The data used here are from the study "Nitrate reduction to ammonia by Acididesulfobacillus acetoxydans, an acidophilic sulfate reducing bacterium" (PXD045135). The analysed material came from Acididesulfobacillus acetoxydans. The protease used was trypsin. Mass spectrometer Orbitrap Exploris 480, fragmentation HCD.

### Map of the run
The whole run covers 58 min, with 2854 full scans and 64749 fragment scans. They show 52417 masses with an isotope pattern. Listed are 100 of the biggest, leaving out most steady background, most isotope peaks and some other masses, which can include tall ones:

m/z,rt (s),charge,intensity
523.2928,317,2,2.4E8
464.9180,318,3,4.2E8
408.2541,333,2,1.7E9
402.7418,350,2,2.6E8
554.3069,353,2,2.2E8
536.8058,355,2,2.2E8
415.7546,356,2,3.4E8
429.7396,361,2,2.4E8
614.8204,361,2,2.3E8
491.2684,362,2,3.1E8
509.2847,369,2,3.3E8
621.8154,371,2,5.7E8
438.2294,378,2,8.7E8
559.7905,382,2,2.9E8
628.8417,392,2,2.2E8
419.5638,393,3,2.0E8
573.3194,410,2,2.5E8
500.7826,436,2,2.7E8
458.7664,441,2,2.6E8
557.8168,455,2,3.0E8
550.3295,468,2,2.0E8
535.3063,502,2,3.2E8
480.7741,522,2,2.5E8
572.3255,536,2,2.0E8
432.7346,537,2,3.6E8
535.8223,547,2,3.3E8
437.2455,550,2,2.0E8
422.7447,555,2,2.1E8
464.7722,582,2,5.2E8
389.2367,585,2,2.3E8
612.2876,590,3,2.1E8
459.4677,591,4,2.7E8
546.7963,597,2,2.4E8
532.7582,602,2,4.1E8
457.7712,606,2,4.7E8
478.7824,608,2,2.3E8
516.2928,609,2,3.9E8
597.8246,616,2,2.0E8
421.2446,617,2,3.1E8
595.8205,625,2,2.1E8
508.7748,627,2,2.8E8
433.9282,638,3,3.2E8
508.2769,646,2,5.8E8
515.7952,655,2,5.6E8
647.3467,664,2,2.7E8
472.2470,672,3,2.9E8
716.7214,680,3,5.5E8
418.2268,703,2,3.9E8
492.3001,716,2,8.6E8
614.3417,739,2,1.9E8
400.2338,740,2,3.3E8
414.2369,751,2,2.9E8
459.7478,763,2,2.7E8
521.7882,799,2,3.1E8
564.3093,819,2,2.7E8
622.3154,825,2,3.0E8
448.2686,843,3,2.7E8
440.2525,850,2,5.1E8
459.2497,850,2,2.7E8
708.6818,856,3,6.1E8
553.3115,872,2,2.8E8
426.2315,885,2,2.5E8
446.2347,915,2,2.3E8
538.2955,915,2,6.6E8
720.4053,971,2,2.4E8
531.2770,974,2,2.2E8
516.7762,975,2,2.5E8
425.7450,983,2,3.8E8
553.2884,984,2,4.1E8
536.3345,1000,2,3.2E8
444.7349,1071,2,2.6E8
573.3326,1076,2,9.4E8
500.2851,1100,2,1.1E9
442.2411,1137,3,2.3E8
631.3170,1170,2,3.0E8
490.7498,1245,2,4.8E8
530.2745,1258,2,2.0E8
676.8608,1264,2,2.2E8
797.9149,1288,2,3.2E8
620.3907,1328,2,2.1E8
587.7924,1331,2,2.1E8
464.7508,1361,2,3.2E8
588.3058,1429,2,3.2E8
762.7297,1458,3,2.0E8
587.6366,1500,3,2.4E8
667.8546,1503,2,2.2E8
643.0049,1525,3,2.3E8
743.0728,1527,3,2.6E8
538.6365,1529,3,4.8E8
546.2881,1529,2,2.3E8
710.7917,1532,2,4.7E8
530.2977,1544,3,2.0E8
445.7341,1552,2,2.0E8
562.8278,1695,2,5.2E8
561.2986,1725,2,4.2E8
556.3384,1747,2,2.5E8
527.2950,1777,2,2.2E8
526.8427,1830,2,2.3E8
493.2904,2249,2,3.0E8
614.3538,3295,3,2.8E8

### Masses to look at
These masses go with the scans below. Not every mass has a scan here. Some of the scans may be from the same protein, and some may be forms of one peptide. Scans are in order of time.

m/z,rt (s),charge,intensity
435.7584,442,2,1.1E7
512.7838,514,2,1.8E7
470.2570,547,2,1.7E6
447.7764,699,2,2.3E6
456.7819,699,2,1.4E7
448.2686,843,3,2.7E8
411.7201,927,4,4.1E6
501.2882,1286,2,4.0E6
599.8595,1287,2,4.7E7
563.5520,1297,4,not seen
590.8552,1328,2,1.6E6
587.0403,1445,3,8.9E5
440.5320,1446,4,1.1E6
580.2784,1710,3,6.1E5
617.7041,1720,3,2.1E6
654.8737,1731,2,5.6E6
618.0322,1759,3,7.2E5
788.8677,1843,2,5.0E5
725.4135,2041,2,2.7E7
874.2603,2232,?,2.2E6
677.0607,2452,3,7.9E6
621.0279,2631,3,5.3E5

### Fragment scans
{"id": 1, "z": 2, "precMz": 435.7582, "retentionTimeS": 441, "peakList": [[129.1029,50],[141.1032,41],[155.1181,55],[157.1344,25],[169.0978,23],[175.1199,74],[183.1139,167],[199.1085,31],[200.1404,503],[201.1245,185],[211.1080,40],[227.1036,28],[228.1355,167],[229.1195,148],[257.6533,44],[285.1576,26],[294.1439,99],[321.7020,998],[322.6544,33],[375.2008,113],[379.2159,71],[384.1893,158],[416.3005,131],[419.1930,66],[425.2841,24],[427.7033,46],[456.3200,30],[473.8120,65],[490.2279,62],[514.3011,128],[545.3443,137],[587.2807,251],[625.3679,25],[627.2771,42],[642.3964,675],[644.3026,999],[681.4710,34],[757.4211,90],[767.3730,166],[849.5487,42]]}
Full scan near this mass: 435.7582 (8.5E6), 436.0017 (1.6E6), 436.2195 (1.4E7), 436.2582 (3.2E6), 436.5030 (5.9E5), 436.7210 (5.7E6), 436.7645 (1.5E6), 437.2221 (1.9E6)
Peak labels: 129.1029 is y1-H2O+ | 199.1085 is PE-CO internal | 201.1245 is a2+ | 211.1080 is b2-H2O+ | 227.1036 is PE internal | 229.1195 is b2+ | 321.7020 is y5++ | 379.2159 is y6++ | 416.3005 is y3+ | 545.3443 is y4+ | 625.3679 is y5-NH3+ | 642.3964 is y5+ | 757.4211 is y6+
Proposed peptide: LDPELRK, probability 95%
Protein: Transcriptional regulator (DEACI_2473, A0ABM9REX9)
Likely also present: NLGPDAER/2 at m/z 436.22, with 175.1199 is y1+ | 228.1355 is b2+ | 285.1576 is b3+ | 375.2008 is y3+ | 490.2279 is y4+ | 587.2807 is y5+ | 644.3026 is y6+

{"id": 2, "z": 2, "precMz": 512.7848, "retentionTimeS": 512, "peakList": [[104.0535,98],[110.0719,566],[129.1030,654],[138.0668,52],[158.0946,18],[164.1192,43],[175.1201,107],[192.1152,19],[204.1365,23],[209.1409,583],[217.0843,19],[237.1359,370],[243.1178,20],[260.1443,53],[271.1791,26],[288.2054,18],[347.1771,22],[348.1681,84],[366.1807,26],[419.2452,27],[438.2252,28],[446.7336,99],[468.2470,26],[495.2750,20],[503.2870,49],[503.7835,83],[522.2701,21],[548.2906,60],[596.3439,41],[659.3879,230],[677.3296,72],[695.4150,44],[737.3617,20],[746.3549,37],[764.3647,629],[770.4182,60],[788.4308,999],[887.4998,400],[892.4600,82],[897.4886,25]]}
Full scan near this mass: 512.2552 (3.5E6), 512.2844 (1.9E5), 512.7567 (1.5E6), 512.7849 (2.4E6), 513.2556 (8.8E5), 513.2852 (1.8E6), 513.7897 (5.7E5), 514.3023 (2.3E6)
Peak labels: 110.0719 is Imm-H | 158.0946 is y1-NH3+ | 175.1201 is y1+ | 209.1409 is a2+ | 237.1359 is b2+ | 271.1791 is y2-NH3+ | 288.2054 is y2+ | 348.1681 is b3-H2O+ | 366.1807 is b3+ | 503.7835 is parent-H2O++ | 522.2701 is b5+ | 659.3879 is y6+ | 737.3617 is b7+ | 770.4182 is y7-H2O+ | 788.4308 is y7+ | 887.4998 is y8+
Proposed peptide: HVEGVTNLR, probability 99%
Protein: CheW-like domain protein (DEACI_0274, A0A8S0WHX1)

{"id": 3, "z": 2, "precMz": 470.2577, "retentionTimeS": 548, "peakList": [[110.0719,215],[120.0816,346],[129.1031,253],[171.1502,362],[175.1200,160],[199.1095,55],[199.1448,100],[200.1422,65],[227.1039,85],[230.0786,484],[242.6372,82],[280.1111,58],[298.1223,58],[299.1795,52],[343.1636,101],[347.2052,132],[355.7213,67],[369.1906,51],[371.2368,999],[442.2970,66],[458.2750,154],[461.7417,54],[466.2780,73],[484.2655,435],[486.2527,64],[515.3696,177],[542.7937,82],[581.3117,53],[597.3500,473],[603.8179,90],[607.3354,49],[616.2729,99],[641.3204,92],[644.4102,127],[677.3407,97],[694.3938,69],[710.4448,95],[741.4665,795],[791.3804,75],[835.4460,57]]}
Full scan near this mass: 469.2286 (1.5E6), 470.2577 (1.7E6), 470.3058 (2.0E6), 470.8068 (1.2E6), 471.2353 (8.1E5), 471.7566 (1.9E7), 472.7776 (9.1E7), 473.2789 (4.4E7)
Peak labels: 110.0719 is Imm-H | 175.1200 is y1+ | 230.0786 is b2+ | 242.6372 is y4++ | 299.1795 is y5++ | 343.1636 is b3+ | 347.2052 is y3+ | 355.7213 is y6++ | 461.7417 is parent-NH3++ | 484.2655 is y4+ | 597.3500 is y5+
Proposed peptide: DNILHTAR, probability 99%
Protein: Uncharacterized ACR, COG1993 (DEACI_2098, A0A8S0WYD9)

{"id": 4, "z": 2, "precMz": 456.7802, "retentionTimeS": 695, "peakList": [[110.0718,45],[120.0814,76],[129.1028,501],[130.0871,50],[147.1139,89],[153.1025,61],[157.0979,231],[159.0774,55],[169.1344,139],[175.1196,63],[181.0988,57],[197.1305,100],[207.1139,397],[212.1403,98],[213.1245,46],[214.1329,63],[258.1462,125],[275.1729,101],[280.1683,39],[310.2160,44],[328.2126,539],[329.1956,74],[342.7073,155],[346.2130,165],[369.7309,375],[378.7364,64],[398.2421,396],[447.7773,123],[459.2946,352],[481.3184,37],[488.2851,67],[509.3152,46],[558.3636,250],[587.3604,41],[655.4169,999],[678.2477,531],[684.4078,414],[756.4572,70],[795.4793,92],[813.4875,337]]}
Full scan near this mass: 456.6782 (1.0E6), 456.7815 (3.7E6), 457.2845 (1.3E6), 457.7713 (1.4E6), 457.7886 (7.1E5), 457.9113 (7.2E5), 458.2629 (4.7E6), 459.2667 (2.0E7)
Peak labels: 129.1028 is a2+ | 130.0871 is y1-NH3+ | 147.1139 is y1+ | 157.0979 is b2+ | 159.0774 is GT internal | 169.1344 is PV-CO internal | 197.1305 is PV internal | 258.1462 is b3+ | 275.1729 is y3+ | 310.2160 is PVL internal | 328.2126 is y7++ | 346.2130 is y4+ | 369.7309 is y8-H2O++ | 378.7364 is y8++ | 398.2421 is y9-H2O++ | 447.7773 is parent-H2O++ | 459.2946 is y5+ | 558.3636 is y6+ | 655.4169 is y7+ | 795.4793 is y9-H2O+ | 813.4875 is y9+
Proposed peptide: VGTPVLAGAK, probability 99%
Protein: Large ribosomal subunit protein bL21 (rplU, A0A8S0WKJ6)

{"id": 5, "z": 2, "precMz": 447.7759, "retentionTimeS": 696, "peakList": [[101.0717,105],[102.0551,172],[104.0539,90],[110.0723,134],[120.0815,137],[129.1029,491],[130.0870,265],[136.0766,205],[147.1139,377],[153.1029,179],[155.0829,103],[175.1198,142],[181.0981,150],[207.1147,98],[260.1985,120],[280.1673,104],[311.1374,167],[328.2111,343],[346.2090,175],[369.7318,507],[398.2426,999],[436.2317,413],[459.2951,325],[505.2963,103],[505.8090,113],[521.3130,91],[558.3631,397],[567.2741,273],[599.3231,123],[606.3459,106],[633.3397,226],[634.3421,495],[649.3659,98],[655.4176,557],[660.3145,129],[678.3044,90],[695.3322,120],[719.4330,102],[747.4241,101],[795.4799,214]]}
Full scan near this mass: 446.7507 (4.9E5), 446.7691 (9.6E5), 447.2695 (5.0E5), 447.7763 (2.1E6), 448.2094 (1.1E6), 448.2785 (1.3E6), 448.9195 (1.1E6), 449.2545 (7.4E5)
Against scan 4, this peptide measures about 18.01 Da lighter. Shared peaks include scan 4's y1+, y4+, y5+, y6+, y7+ and y7++. Shifted by that mass, divided by the ion's charge: that scan's y8++ to 369.7318, y9+ to 795.4799.
Peak labels: 129.1029 is a2+ | 130.0870 is y1-NH3+ | 147.1139 is y1+ | 153.1029 is T(-h2o)P-CO internal | 181.0981 is T(-h2o)P internal | 280.1673 is T(-h2o)PV internal | 328.2111 is y7++ | 346.2090 is y4+ | 369.7318 is y8++ | 398.2426 is y9++ | 459.2951 is y5+ | 558.3631 is y6+ | 655.4176 is y7+ | 795.4799 is y9+
Proposed peptide: VGT(-h2o)PVLAGAK, probability 90%
Protein: Large ribosomal subunit protein bL21 (rplU, A0A8S0WKJ6)

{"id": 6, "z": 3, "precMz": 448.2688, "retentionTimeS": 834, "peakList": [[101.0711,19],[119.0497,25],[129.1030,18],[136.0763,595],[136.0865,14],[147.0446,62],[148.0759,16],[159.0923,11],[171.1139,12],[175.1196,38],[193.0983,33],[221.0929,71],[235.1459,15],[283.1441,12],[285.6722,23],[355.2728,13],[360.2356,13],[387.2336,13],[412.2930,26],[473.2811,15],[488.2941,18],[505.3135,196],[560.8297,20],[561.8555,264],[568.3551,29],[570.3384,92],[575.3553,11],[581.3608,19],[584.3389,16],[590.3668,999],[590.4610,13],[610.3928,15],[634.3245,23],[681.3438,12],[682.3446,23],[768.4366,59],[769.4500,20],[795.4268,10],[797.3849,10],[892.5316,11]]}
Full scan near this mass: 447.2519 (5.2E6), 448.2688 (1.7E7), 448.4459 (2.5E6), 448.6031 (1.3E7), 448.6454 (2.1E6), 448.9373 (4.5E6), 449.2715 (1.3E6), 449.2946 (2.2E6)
Peak labels: no ion series assigned
Proposed peptide: no peptide assigned

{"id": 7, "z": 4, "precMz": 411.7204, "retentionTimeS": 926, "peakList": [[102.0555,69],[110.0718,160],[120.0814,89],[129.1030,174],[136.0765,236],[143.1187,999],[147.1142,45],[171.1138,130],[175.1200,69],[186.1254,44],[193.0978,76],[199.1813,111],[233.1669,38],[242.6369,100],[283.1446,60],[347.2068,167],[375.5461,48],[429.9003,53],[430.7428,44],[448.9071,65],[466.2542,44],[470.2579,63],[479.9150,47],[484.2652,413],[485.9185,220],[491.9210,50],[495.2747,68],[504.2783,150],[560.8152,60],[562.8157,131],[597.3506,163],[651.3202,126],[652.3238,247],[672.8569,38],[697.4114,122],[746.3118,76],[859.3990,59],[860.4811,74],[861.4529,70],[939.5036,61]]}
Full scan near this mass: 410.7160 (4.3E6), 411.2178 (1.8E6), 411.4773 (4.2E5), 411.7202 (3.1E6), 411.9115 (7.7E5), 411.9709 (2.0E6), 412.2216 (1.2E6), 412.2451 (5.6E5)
Compared with scan 3, the neutral mass is about 704.35 Da heavier. The peaks in common include that scan's y1+, y3+, y4+, y4++ and y5+.
Peak labels: 102.0555 is Imm-E | 110.0718 is Imm-H | 136.0765 is Imm-Y | 143.1187 is a2+ | 171.1138 is b2+ | 175.1200 is y1+ | 186.1254 is GK internal | 242.6369 is y4++ | 347.2068 is y3+ | 375.5461 is y10+++ | 429.9003 is y11+++ | 448.9071 is y12+++ | 466.2542 is y4-H2O+ | 470.2579 is y8++ | 484.2652 is y4+ | 491.9210 is y13+++ | 562.8157 is y10++ | 597.3506 is y5+ | 672.8569 is y12++ | 939.5036 is y8+
Proposed peptide: GIEGYGKDNILHTAR, probability 99%
Protein: Uncharacterized ACR, COG1993 (DEACI_2098, A0A8S0WYD9)

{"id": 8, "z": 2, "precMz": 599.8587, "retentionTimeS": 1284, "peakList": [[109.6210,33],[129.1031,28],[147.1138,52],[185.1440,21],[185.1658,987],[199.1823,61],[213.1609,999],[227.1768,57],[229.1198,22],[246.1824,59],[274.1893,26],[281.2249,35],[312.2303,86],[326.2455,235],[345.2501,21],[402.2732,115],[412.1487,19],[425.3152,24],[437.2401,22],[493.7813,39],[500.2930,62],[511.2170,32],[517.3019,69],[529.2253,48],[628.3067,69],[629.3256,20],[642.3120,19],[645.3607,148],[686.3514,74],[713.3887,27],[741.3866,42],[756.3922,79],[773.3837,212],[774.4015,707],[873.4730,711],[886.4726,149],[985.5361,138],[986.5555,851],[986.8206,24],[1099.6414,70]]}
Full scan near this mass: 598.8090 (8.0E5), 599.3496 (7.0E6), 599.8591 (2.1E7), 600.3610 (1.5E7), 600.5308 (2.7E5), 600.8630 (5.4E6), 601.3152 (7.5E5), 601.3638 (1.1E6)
Peak labels: 129.1031 is y1-H2O+ | 147.1138 is y1+ | 185.1658 is a2+ | 199.1823 is LL-CO internal | 213.1609 is b2+ | 227.1768 is LL internal | 229.1198 is VE internal | 246.1824 is y2+ | 326.2455 is b3+ | 345.2501 is y3+ | 402.2732 is y4+ | 425.3152 is b4+ | 437.2401 is y8++ | 493.7813 is y9++ | 517.3019 is y5+ | 645.3607 is y6+ | 756.3922 is y7-H2O+ | 774.4015 is y7+ | 873.4730 is y8+ | 986.5555 is y9+ | 1099.6414 is y10+
Proposed peptide: VLLVEQDGVVK, probability 99%
Protein: Large ribosomal subunit protein bL21 (rplU, A0A8S0WKJ6)
Likely also present: VIVLSGEPEVR/2 at m/z 599.35, with 274.1893 is y2+ | 312.2303 is b3+ | 629.3256 is y5+ | 686.3514 is y6+ | 773.3837 is y7+ | 886.4726 is y8+ | 985.5361 is y9+

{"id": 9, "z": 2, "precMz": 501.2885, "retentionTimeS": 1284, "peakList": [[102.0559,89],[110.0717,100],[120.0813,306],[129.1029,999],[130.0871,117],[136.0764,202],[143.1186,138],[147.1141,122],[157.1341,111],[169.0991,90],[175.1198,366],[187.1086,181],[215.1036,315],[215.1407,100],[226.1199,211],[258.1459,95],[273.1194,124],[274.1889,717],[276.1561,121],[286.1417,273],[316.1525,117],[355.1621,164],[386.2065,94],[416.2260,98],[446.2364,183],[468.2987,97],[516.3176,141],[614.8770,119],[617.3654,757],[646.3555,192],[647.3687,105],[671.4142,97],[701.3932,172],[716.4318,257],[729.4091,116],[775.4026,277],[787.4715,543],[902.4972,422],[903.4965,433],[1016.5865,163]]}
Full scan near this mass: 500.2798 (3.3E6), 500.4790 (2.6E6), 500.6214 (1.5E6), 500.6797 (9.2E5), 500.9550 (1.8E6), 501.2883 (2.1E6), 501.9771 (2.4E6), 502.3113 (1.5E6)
Peak labels: 102.0559 is Imm-E | 175.1198 is y1+ | 187.1086 is a2+ | 215.1036 is b2+ | 258.1459 is a3+ | 286.1417 is b3+ | 516.3176 is y4+ | 617.3654 is y5+ | 716.4318 is y6+ | 787.4715 is y7+ | 902.4972 is y8+
Proposed peptide: VDAVTEVLR, probability 99%
Protein: CheW-like domain protein (DEACI_0274, A0A8S0WHX1)
Likely also present: VGNTLLKESIGDVR/3 at m/z 500.95, with 274.1889 is y2+ | 446.2364 is y4+ | 646.3555 is y6+ | 775.4026 is y7+ | 903.4965 is y8+

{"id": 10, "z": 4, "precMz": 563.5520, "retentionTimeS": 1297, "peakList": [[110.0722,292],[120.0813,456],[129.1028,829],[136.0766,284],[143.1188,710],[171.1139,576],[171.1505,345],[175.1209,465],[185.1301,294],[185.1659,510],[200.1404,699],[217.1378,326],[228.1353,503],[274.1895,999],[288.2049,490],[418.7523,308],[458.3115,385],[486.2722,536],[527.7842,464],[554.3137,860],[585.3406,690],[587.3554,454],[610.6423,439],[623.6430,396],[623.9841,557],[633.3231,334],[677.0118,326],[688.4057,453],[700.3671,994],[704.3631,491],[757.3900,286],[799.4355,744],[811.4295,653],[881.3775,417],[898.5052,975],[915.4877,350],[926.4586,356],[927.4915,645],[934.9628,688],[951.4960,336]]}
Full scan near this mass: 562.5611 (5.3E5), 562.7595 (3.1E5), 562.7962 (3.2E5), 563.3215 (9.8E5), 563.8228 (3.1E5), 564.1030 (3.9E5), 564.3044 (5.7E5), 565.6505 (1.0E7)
Peak labels: 110.0722 is Imm-H | 120.0813 is Imm-F | 129.1028 is y1-H2O+ | 143.1188 is a2+ | 171.1139 is b2+ | 200.1404 is y2-H2O+ | 623.6430 is y17+++ | 633.3231 is y6+ | 704.3631 is y7+ | 799.4355 is y8-H2O+ | 926.4586 is y17-NH3++ | 934.9628 is y17++
Proposed peptide: VALVPDHFTPNKDIASAEQAK, probability 60%
Protein: 3-isopropylmalate dehydratase large subunit (leuC, A0A8S0XXE3), if the peptide is right

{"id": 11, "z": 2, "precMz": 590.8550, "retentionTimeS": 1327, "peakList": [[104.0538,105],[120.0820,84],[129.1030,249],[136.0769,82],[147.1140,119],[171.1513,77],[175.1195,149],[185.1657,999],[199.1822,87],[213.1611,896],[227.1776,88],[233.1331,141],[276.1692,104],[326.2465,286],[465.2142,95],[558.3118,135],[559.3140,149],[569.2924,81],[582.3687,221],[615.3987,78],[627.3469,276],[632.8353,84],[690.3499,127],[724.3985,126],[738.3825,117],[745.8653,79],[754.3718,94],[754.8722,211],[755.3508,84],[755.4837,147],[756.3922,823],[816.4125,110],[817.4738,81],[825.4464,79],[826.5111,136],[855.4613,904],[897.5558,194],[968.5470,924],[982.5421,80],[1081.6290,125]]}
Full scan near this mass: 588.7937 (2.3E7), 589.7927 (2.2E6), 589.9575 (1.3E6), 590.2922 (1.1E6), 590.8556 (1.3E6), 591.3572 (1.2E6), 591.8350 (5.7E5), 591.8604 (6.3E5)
Against scan 8, this peptide measures about 18.01 Da lighter. Recurring here: scan 8's b2+, b3+ and y1+. Shifted by that mass: that scan's y6+ to 627.3469, y7+ to 756.3922, y8+ to 855.4613, y9+ to 968.5470, y10+ to 1081.6290.
Peak labels: 129.1030 is y1-H2O+ | 147.1140 is y1+ | 185.1657 is a2+ | 199.1822 is LL-CO internal | 213.1611 is b2+ | 227.1776 is LL internal | 326.2465 is b3+ | 627.3469 is y6+ | 738.3825 is y7-H2O+ | 756.3922 is y7+ | 855.4613 is y8+ | 968.5470 is y9+ | 1081.6290 is y10+
Proposed peptide: VLLVEQD(-h2o)GVVK, probability 75%; alternatively VLLVE(-h2o)QDGVVK, probability 5%
Protein: Large ribosomal subunit protein bL21 (rplU, A0A8S0WKJ6)

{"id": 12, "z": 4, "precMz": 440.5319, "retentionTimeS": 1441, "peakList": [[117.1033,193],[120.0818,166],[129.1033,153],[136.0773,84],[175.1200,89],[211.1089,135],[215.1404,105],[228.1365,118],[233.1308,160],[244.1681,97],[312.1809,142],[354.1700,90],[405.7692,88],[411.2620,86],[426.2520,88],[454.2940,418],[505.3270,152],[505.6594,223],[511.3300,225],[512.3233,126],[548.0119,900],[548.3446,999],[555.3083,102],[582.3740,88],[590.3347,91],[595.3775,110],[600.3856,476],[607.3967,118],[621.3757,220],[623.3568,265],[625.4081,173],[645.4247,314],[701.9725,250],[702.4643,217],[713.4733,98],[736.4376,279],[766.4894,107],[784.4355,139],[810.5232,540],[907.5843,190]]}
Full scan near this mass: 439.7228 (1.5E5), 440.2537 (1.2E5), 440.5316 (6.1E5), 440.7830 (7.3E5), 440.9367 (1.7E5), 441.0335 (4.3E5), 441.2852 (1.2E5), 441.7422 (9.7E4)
Peak labels: 129.1033 is y1-H2O+ | 211.1089 is b2-NH3+ | 228.1365 is b2+ | 244.1681 is y2+ | 405.7692 is y7++ | 454.2940 is y8++ | 511.3300 is y13+++ | 512.3233 is EIIR internal | 582.3740 is y5-H2O+ | 600.3856 is y5+ | 645.4247 is y11++ | 701.9725 is y12++ | 713.4733 is y6+ | 766.4894 is y13++ | 810.5232 is y7+ | 907.5843 is y8+
Proposed peptide: VQEIIRIPPITRVPK, probability 99%
Protein: CheW-like domain protein (DEACI_0274, A0A8S0WHX1)

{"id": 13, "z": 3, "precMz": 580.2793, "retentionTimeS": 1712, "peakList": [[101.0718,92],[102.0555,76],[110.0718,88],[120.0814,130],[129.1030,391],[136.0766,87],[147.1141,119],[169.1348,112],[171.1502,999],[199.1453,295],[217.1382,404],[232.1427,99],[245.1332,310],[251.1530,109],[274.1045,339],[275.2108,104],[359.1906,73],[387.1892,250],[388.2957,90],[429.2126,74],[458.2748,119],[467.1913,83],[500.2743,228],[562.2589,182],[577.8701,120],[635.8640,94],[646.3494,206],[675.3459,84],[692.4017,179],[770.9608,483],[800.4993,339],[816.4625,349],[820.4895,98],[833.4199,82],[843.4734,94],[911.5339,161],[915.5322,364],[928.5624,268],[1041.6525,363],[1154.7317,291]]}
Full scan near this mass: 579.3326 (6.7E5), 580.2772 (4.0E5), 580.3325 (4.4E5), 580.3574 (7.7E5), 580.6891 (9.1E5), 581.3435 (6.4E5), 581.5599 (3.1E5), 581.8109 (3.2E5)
Peak labels: 101.0718 is Imm-Q | 102.0555 is Imm-E | 120.0814 is Imm-F | 232.1427 is y2+ | 562.2589 is y5+ | 675.3459 is y6+ | 833.4199 is y8+
Proposed peptide: AMEFAGEGISALSQDGR, probability 70%
Protein: 3-isopropylmalate dehydratase large subunit (leuC, A0A8S0XXE3), if the peptide is right

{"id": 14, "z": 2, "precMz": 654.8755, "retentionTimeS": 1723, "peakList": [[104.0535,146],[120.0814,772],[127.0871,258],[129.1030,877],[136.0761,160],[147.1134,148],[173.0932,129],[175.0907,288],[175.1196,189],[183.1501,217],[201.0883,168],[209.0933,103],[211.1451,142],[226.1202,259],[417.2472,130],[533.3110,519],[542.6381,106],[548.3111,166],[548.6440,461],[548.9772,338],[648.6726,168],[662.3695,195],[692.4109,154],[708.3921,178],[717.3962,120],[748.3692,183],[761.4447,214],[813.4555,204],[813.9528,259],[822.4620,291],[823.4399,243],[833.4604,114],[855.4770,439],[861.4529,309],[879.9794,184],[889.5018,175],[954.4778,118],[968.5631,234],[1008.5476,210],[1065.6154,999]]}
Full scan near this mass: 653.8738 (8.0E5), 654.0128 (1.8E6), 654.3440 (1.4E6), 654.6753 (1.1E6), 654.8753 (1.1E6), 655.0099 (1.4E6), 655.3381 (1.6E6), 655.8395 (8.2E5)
Peak labels: 136.0761 is Imm-Y | 175.1196 is y1+ | 226.1202 is b2-H2O+ | 533.3110 is y8++ | 692.4109 is y5+ | 855.4770 is y6+ | 968.5631 is y7+ | 1065.6154 is y8+
Proposed peptide: DKPLYQYLIR, probability 99%
Protein: Uncharacterized ACR, COG1993 (DEACI_2098, A0A8S0WYD9)
Likely also present: FDRDLTLFMDYKAAQK/3 at m/z 654.67, with 147.1134 is y1+ | 417.2472 is y4+ | 748.3692 is b6+ | 823.4399 is y7+ | 861.4529 is b7+ | 954.4778 is y8+

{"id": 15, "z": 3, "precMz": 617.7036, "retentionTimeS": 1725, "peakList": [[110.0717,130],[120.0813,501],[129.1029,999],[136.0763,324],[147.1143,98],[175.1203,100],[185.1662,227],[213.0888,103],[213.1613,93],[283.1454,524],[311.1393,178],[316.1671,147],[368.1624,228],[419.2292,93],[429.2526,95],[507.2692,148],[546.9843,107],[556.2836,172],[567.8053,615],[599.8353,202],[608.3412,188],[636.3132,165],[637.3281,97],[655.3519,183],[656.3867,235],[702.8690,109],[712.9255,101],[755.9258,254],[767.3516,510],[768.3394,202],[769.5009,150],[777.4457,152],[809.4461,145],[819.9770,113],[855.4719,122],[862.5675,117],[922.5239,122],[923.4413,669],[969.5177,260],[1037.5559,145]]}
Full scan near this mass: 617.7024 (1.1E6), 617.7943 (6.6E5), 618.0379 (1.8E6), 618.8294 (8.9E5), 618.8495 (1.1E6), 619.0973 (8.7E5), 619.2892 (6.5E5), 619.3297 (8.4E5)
Peak labels: 110.0717 is Imm-H | 120.0813 is Imm-F | 129.1029 is y1-H2O+ | 147.1143 is y1+ | 185.1662 is a2+ | 213.1613 is b2+ | 316.1671 is PAF internal | 419.2292 is y4+ | 429.2526 is PAFL internal | 546.9843 is y15+++ | 556.2836 is y5+ | 655.3519 is y6+ | 755.9258 is y14++ | 769.5009 is b7+ | 819.9770 is y15++ | 855.4719 is y8+ | 969.5177 is y9+
Proposed peptide: LVKPAFLINSIVHTNGK, probability 99%
Protein: Transcriptional regulator (DEACI_2473, A0ABM9REX9)
Likely also present: FYGVMEGQFR/2 at m/z 617.29, with 175.1203 is y1+ | 311.1393 is b2+ | 368.1624 is b3+ | 507.2692 is y4+ | 636.3132 is y5+ | 767.3516 is y6+ | 923.4413 is y8+

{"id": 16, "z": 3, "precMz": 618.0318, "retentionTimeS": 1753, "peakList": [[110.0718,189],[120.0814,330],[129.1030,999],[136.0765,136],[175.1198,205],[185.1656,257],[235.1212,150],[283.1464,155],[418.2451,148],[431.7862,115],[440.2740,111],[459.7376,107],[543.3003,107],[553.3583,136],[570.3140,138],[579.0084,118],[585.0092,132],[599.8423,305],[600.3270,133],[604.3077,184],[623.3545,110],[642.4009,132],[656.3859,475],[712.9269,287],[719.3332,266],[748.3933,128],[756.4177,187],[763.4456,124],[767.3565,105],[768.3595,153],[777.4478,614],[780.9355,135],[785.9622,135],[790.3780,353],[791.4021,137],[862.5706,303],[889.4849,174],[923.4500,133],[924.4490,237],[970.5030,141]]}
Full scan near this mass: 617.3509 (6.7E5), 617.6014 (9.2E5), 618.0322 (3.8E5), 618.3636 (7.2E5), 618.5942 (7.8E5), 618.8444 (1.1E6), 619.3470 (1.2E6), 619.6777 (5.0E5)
Peak labels: 110.0718 is Imm-H | 120.0814 is Imm-F | 129.1030 is y1-H2O+ | 185.1656 is a2+ | 756.4177 is y14++ | 970.5030 is y9+
Proposed peptide: LVKPAFLINSIVHTN(deam)GK, probability 20%; alternatively LVKPAFLIN(deam)SIVHTNGK, probability 10%; alternatively SPIWRGGGVVFAPKPRK, probability 10%
Protein: Transcriptional regulator (DEACI_2473, A0ABM9REX9), if the peptide is right

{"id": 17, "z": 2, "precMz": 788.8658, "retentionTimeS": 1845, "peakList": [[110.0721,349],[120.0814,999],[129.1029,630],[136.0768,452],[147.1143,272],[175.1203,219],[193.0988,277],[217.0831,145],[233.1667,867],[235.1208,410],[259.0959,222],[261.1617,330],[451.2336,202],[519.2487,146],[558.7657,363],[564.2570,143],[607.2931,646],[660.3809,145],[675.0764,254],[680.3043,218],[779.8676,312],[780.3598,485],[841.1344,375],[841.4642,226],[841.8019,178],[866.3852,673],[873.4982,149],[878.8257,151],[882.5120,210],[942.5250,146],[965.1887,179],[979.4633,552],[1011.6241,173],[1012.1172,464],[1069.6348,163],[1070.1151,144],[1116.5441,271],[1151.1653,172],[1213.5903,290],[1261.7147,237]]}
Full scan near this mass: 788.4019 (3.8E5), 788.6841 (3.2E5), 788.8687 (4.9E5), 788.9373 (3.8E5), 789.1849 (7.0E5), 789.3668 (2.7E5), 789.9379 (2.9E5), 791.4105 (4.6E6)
Peak labels: 110.0721 is Imm-H | 120.0814 is Imm-F | 175.1203 is y1+ | 217.0831 is b2+ | 235.1208 is PH internal | 451.2336 is y3+ | 558.7657 is y8++ | 607.2931 is y9++ | 680.3043 is y5+ | 779.8676 is parent-H2O++ | 780.3598 is parent-NH3++ | 866.3852 is y6+ | 979.4633 is y7+ | 1116.5441 is y8+ | 1213.5903 is y9+
Proposed peptide: ESFPHLWNDFER, probability 99%
Protein: DNA repair protein RecO (recO, A0A8S0XDF5)

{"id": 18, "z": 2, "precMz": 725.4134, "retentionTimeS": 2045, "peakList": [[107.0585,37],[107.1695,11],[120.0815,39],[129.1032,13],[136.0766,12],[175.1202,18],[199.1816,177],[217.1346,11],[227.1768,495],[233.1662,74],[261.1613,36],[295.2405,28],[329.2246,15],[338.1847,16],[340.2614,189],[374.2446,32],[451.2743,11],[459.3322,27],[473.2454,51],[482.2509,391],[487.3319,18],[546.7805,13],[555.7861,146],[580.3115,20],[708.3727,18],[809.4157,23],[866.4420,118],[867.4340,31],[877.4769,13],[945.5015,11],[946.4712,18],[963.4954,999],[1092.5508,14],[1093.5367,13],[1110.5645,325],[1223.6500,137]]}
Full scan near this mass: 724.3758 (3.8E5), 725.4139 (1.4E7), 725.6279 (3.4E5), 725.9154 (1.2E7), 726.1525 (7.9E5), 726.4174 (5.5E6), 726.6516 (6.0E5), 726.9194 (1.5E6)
Peak labels: 120.0815 is Imm-F | 136.0766 is Imm-Y | 175.1202 is y1+ | 199.1816 is a2+ | 227.1768 is b2+ | 233.1662 is IF-CO internal | 261.1613 is IF internal | 338.1847 is y2+ | 340.2614 is b3+ | 374.2446 is LIF internal | 451.2743 is y3+ | 459.3322 is a4+ | 473.2454 is y8-H2O++ | 482.2509 is y8++ | 487.3319 is b4+ | 546.7805 is y9-H2O++ | 555.7861 is y9++ | 580.3115 is y4+ | 708.3727 is y5+ | 809.4157 is y6+ | 866.4420 is y7+ | 946.4712 is y8-NH3+ | 963.4954 is y8+ | 1092.5508 is y9-H2O+ | 1093.5367 is y9-NH3+ | 1110.5645 is y9+ | 1223.6500 is y10+
Proposed peptide: LLIFPGTQEIYR, probability 99%
Protein: 3-isopropylmalate dehydratase large subunit (leuC, A0A8S0XXE3)

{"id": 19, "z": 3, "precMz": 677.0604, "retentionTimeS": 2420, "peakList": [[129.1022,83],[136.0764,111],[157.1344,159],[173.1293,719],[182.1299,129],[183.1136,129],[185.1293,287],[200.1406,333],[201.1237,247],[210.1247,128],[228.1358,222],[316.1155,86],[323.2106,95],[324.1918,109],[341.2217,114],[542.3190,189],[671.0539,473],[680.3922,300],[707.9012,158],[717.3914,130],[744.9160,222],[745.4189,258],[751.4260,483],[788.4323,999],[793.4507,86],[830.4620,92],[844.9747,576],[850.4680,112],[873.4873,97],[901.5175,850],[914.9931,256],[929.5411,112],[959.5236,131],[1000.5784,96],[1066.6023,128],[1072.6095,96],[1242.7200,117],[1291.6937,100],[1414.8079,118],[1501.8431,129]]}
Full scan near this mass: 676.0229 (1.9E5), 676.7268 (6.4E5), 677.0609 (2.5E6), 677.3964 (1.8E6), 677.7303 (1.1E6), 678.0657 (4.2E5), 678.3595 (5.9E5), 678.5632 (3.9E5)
Peak labels: 136.0764 is Imm-Y | 173.1293 is LS-CO internal | 183.1136 is LS-H2O internal | 200.1406 is a2+ | 201.1237 is LS internal | 210.1247 is b2-H2O+ | 228.1358 is b2+ | 323.2106 is b3-H2O+ | 324.1918 is b3-NH3+ | 341.2217 is b3+ | 542.3190 is y9++ | 671.0539 is parent-H2O+++ | 680.3922 is y11++ | 744.9160 is y12++ | 788.4323 is y13++ | 844.9747 is y14++ | 901.5175 is y15++ | 1066.6023 is y9-NH3+
Proposed peptide: QVLLSEYLPTLVDRLNR, probability 90%
Protein: Transcriptional regulator (DEACI_2473, A0ABM9REX9)
Likely also present: IAVGSVPIYQAAIEAIEKR/3 at m/z 676.73, with 185.1293 is b2+ | 745.4189 is y6+ | 929.5411 is y8+ | 1000.5784 is y9+ | 1501.8431 is y13+

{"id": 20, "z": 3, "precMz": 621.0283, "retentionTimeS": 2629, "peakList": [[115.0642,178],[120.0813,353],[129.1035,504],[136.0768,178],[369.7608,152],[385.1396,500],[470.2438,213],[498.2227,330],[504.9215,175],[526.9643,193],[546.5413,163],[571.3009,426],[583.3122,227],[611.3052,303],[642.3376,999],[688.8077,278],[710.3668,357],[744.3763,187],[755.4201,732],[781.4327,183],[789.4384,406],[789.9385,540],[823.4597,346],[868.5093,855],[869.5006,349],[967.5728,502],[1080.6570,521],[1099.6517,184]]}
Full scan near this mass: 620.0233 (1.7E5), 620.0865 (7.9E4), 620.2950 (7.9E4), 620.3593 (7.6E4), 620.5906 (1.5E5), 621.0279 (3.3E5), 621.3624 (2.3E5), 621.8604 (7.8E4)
Peak labels: 385.1396 is PDGD internal | 470.2438 is y4+ | 498.2227 is PDGDI internal | 571.3009 is y5+ | 611.3052 is PDGDIL internal | 642.3376 is y6+ | 755.4201 is y7+ | 789.4384 is y15++ | 789.9385 is y15++ iso1 | 868.5093 is y8+ | 967.5728 is y9+ | 1080.6570 is y10+
Proposed peptide: LGIPDGDILVLIATGTHR, probability 90%
Protein: Transcriptional regulator (DEACI_2473, A0ABM9REX9)

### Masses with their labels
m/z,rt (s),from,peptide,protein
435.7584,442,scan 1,LDPELRK,Transcriptional regulator (A0ABM9REX9)
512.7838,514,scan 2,HVEGVTNLR,CheW-like domain protein (A0A8S0WHX1)
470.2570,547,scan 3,DNILHTAR,"Uncharacterized ACR, COG1993 (A0A8S0WYD9)"
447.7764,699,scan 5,VGT(-h2o)PVLAGAK,rplU
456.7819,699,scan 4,VGTPVLAGAK,rplU
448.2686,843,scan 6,unlabelled,-
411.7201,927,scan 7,GIEGYGKDNILHTAR,"Uncharacterized ACR, COG1993 (A0A8S0WYD9)"
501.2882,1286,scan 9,VDAVTEVLR,CheW-like domain protein (A0A8S0WHX1)
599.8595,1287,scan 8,VLLVEQDGVVK,rplU
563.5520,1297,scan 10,VALVPDHFTPNKDIASAEQAK (uncertain),"leuC, if the peptide is right"
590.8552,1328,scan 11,VLLVEQD(-h2o)GVVK (site uncertain),rplU
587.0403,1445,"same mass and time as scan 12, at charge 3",VQEIIRIPPITRVPK,CheW-like domain protein (A0A8S0WHX1)
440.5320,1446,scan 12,VQEIIRIPPITRVPK,CheW-like domain protein (A0A8S0WHX1)
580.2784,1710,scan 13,AMEFAGEGISALSQDGR (uncertain),"leuC, if the peptide is right"
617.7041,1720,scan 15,LVKPAFLINSIVHTNGK,Transcriptional regulator (A0ABM9REX9)
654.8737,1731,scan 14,DKPLYQYLIR,"Uncharacterized ACR, COG1993 (A0A8S0WYD9)"
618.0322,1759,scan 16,LVKPAFLINSIVHTN(deam)GK (only a guess),"Transcriptional regulator (A0ABM9REX9), if the peptide is right"
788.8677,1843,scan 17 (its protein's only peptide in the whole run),ESFPHLWNDFER,recO (rests on one peptide)
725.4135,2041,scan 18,LLIFPGTQEIYR,leuC
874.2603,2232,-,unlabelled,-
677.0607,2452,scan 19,QVLLSEYLPTLVDRLNR,Transcriptional regulator (A0ABM9REX9)
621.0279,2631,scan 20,LGIPDGDILVLIATGTHR,Transcriptional regulator (A0ABM9REX9)

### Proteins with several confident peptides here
- Scans 1, 15, 19 and 20: 4 peptides of Transcriptional regulator (DEACI_2473, A0ABM9REX9). These scans cover residues 88-122, 246-262 and 357-363 of its 455 residues. Scan 16 may belong here too.
- Scans 2, 9 and 12: 3 peptides of CheW-like domain protein (DEACI_0274, A0A8S0WHX1). These scans cover residues 23-37, 41-49 and 89-97 of its 148 residues.
- Scans 3, 7 and 14: 3 peptides of Uncharacterized ACR, COG1993 (DEACI_2098, A0A8S0WYD9). These scans cover residues 20-29 and 44-58 of its 108 residues.
- Scans 4, 5, 8 and 11: 2 peptides of Large ribosomal subunit protein bL21 (rplU, A0A8S0WKJ6). These scans cover residues 38-58 of its 103 residues.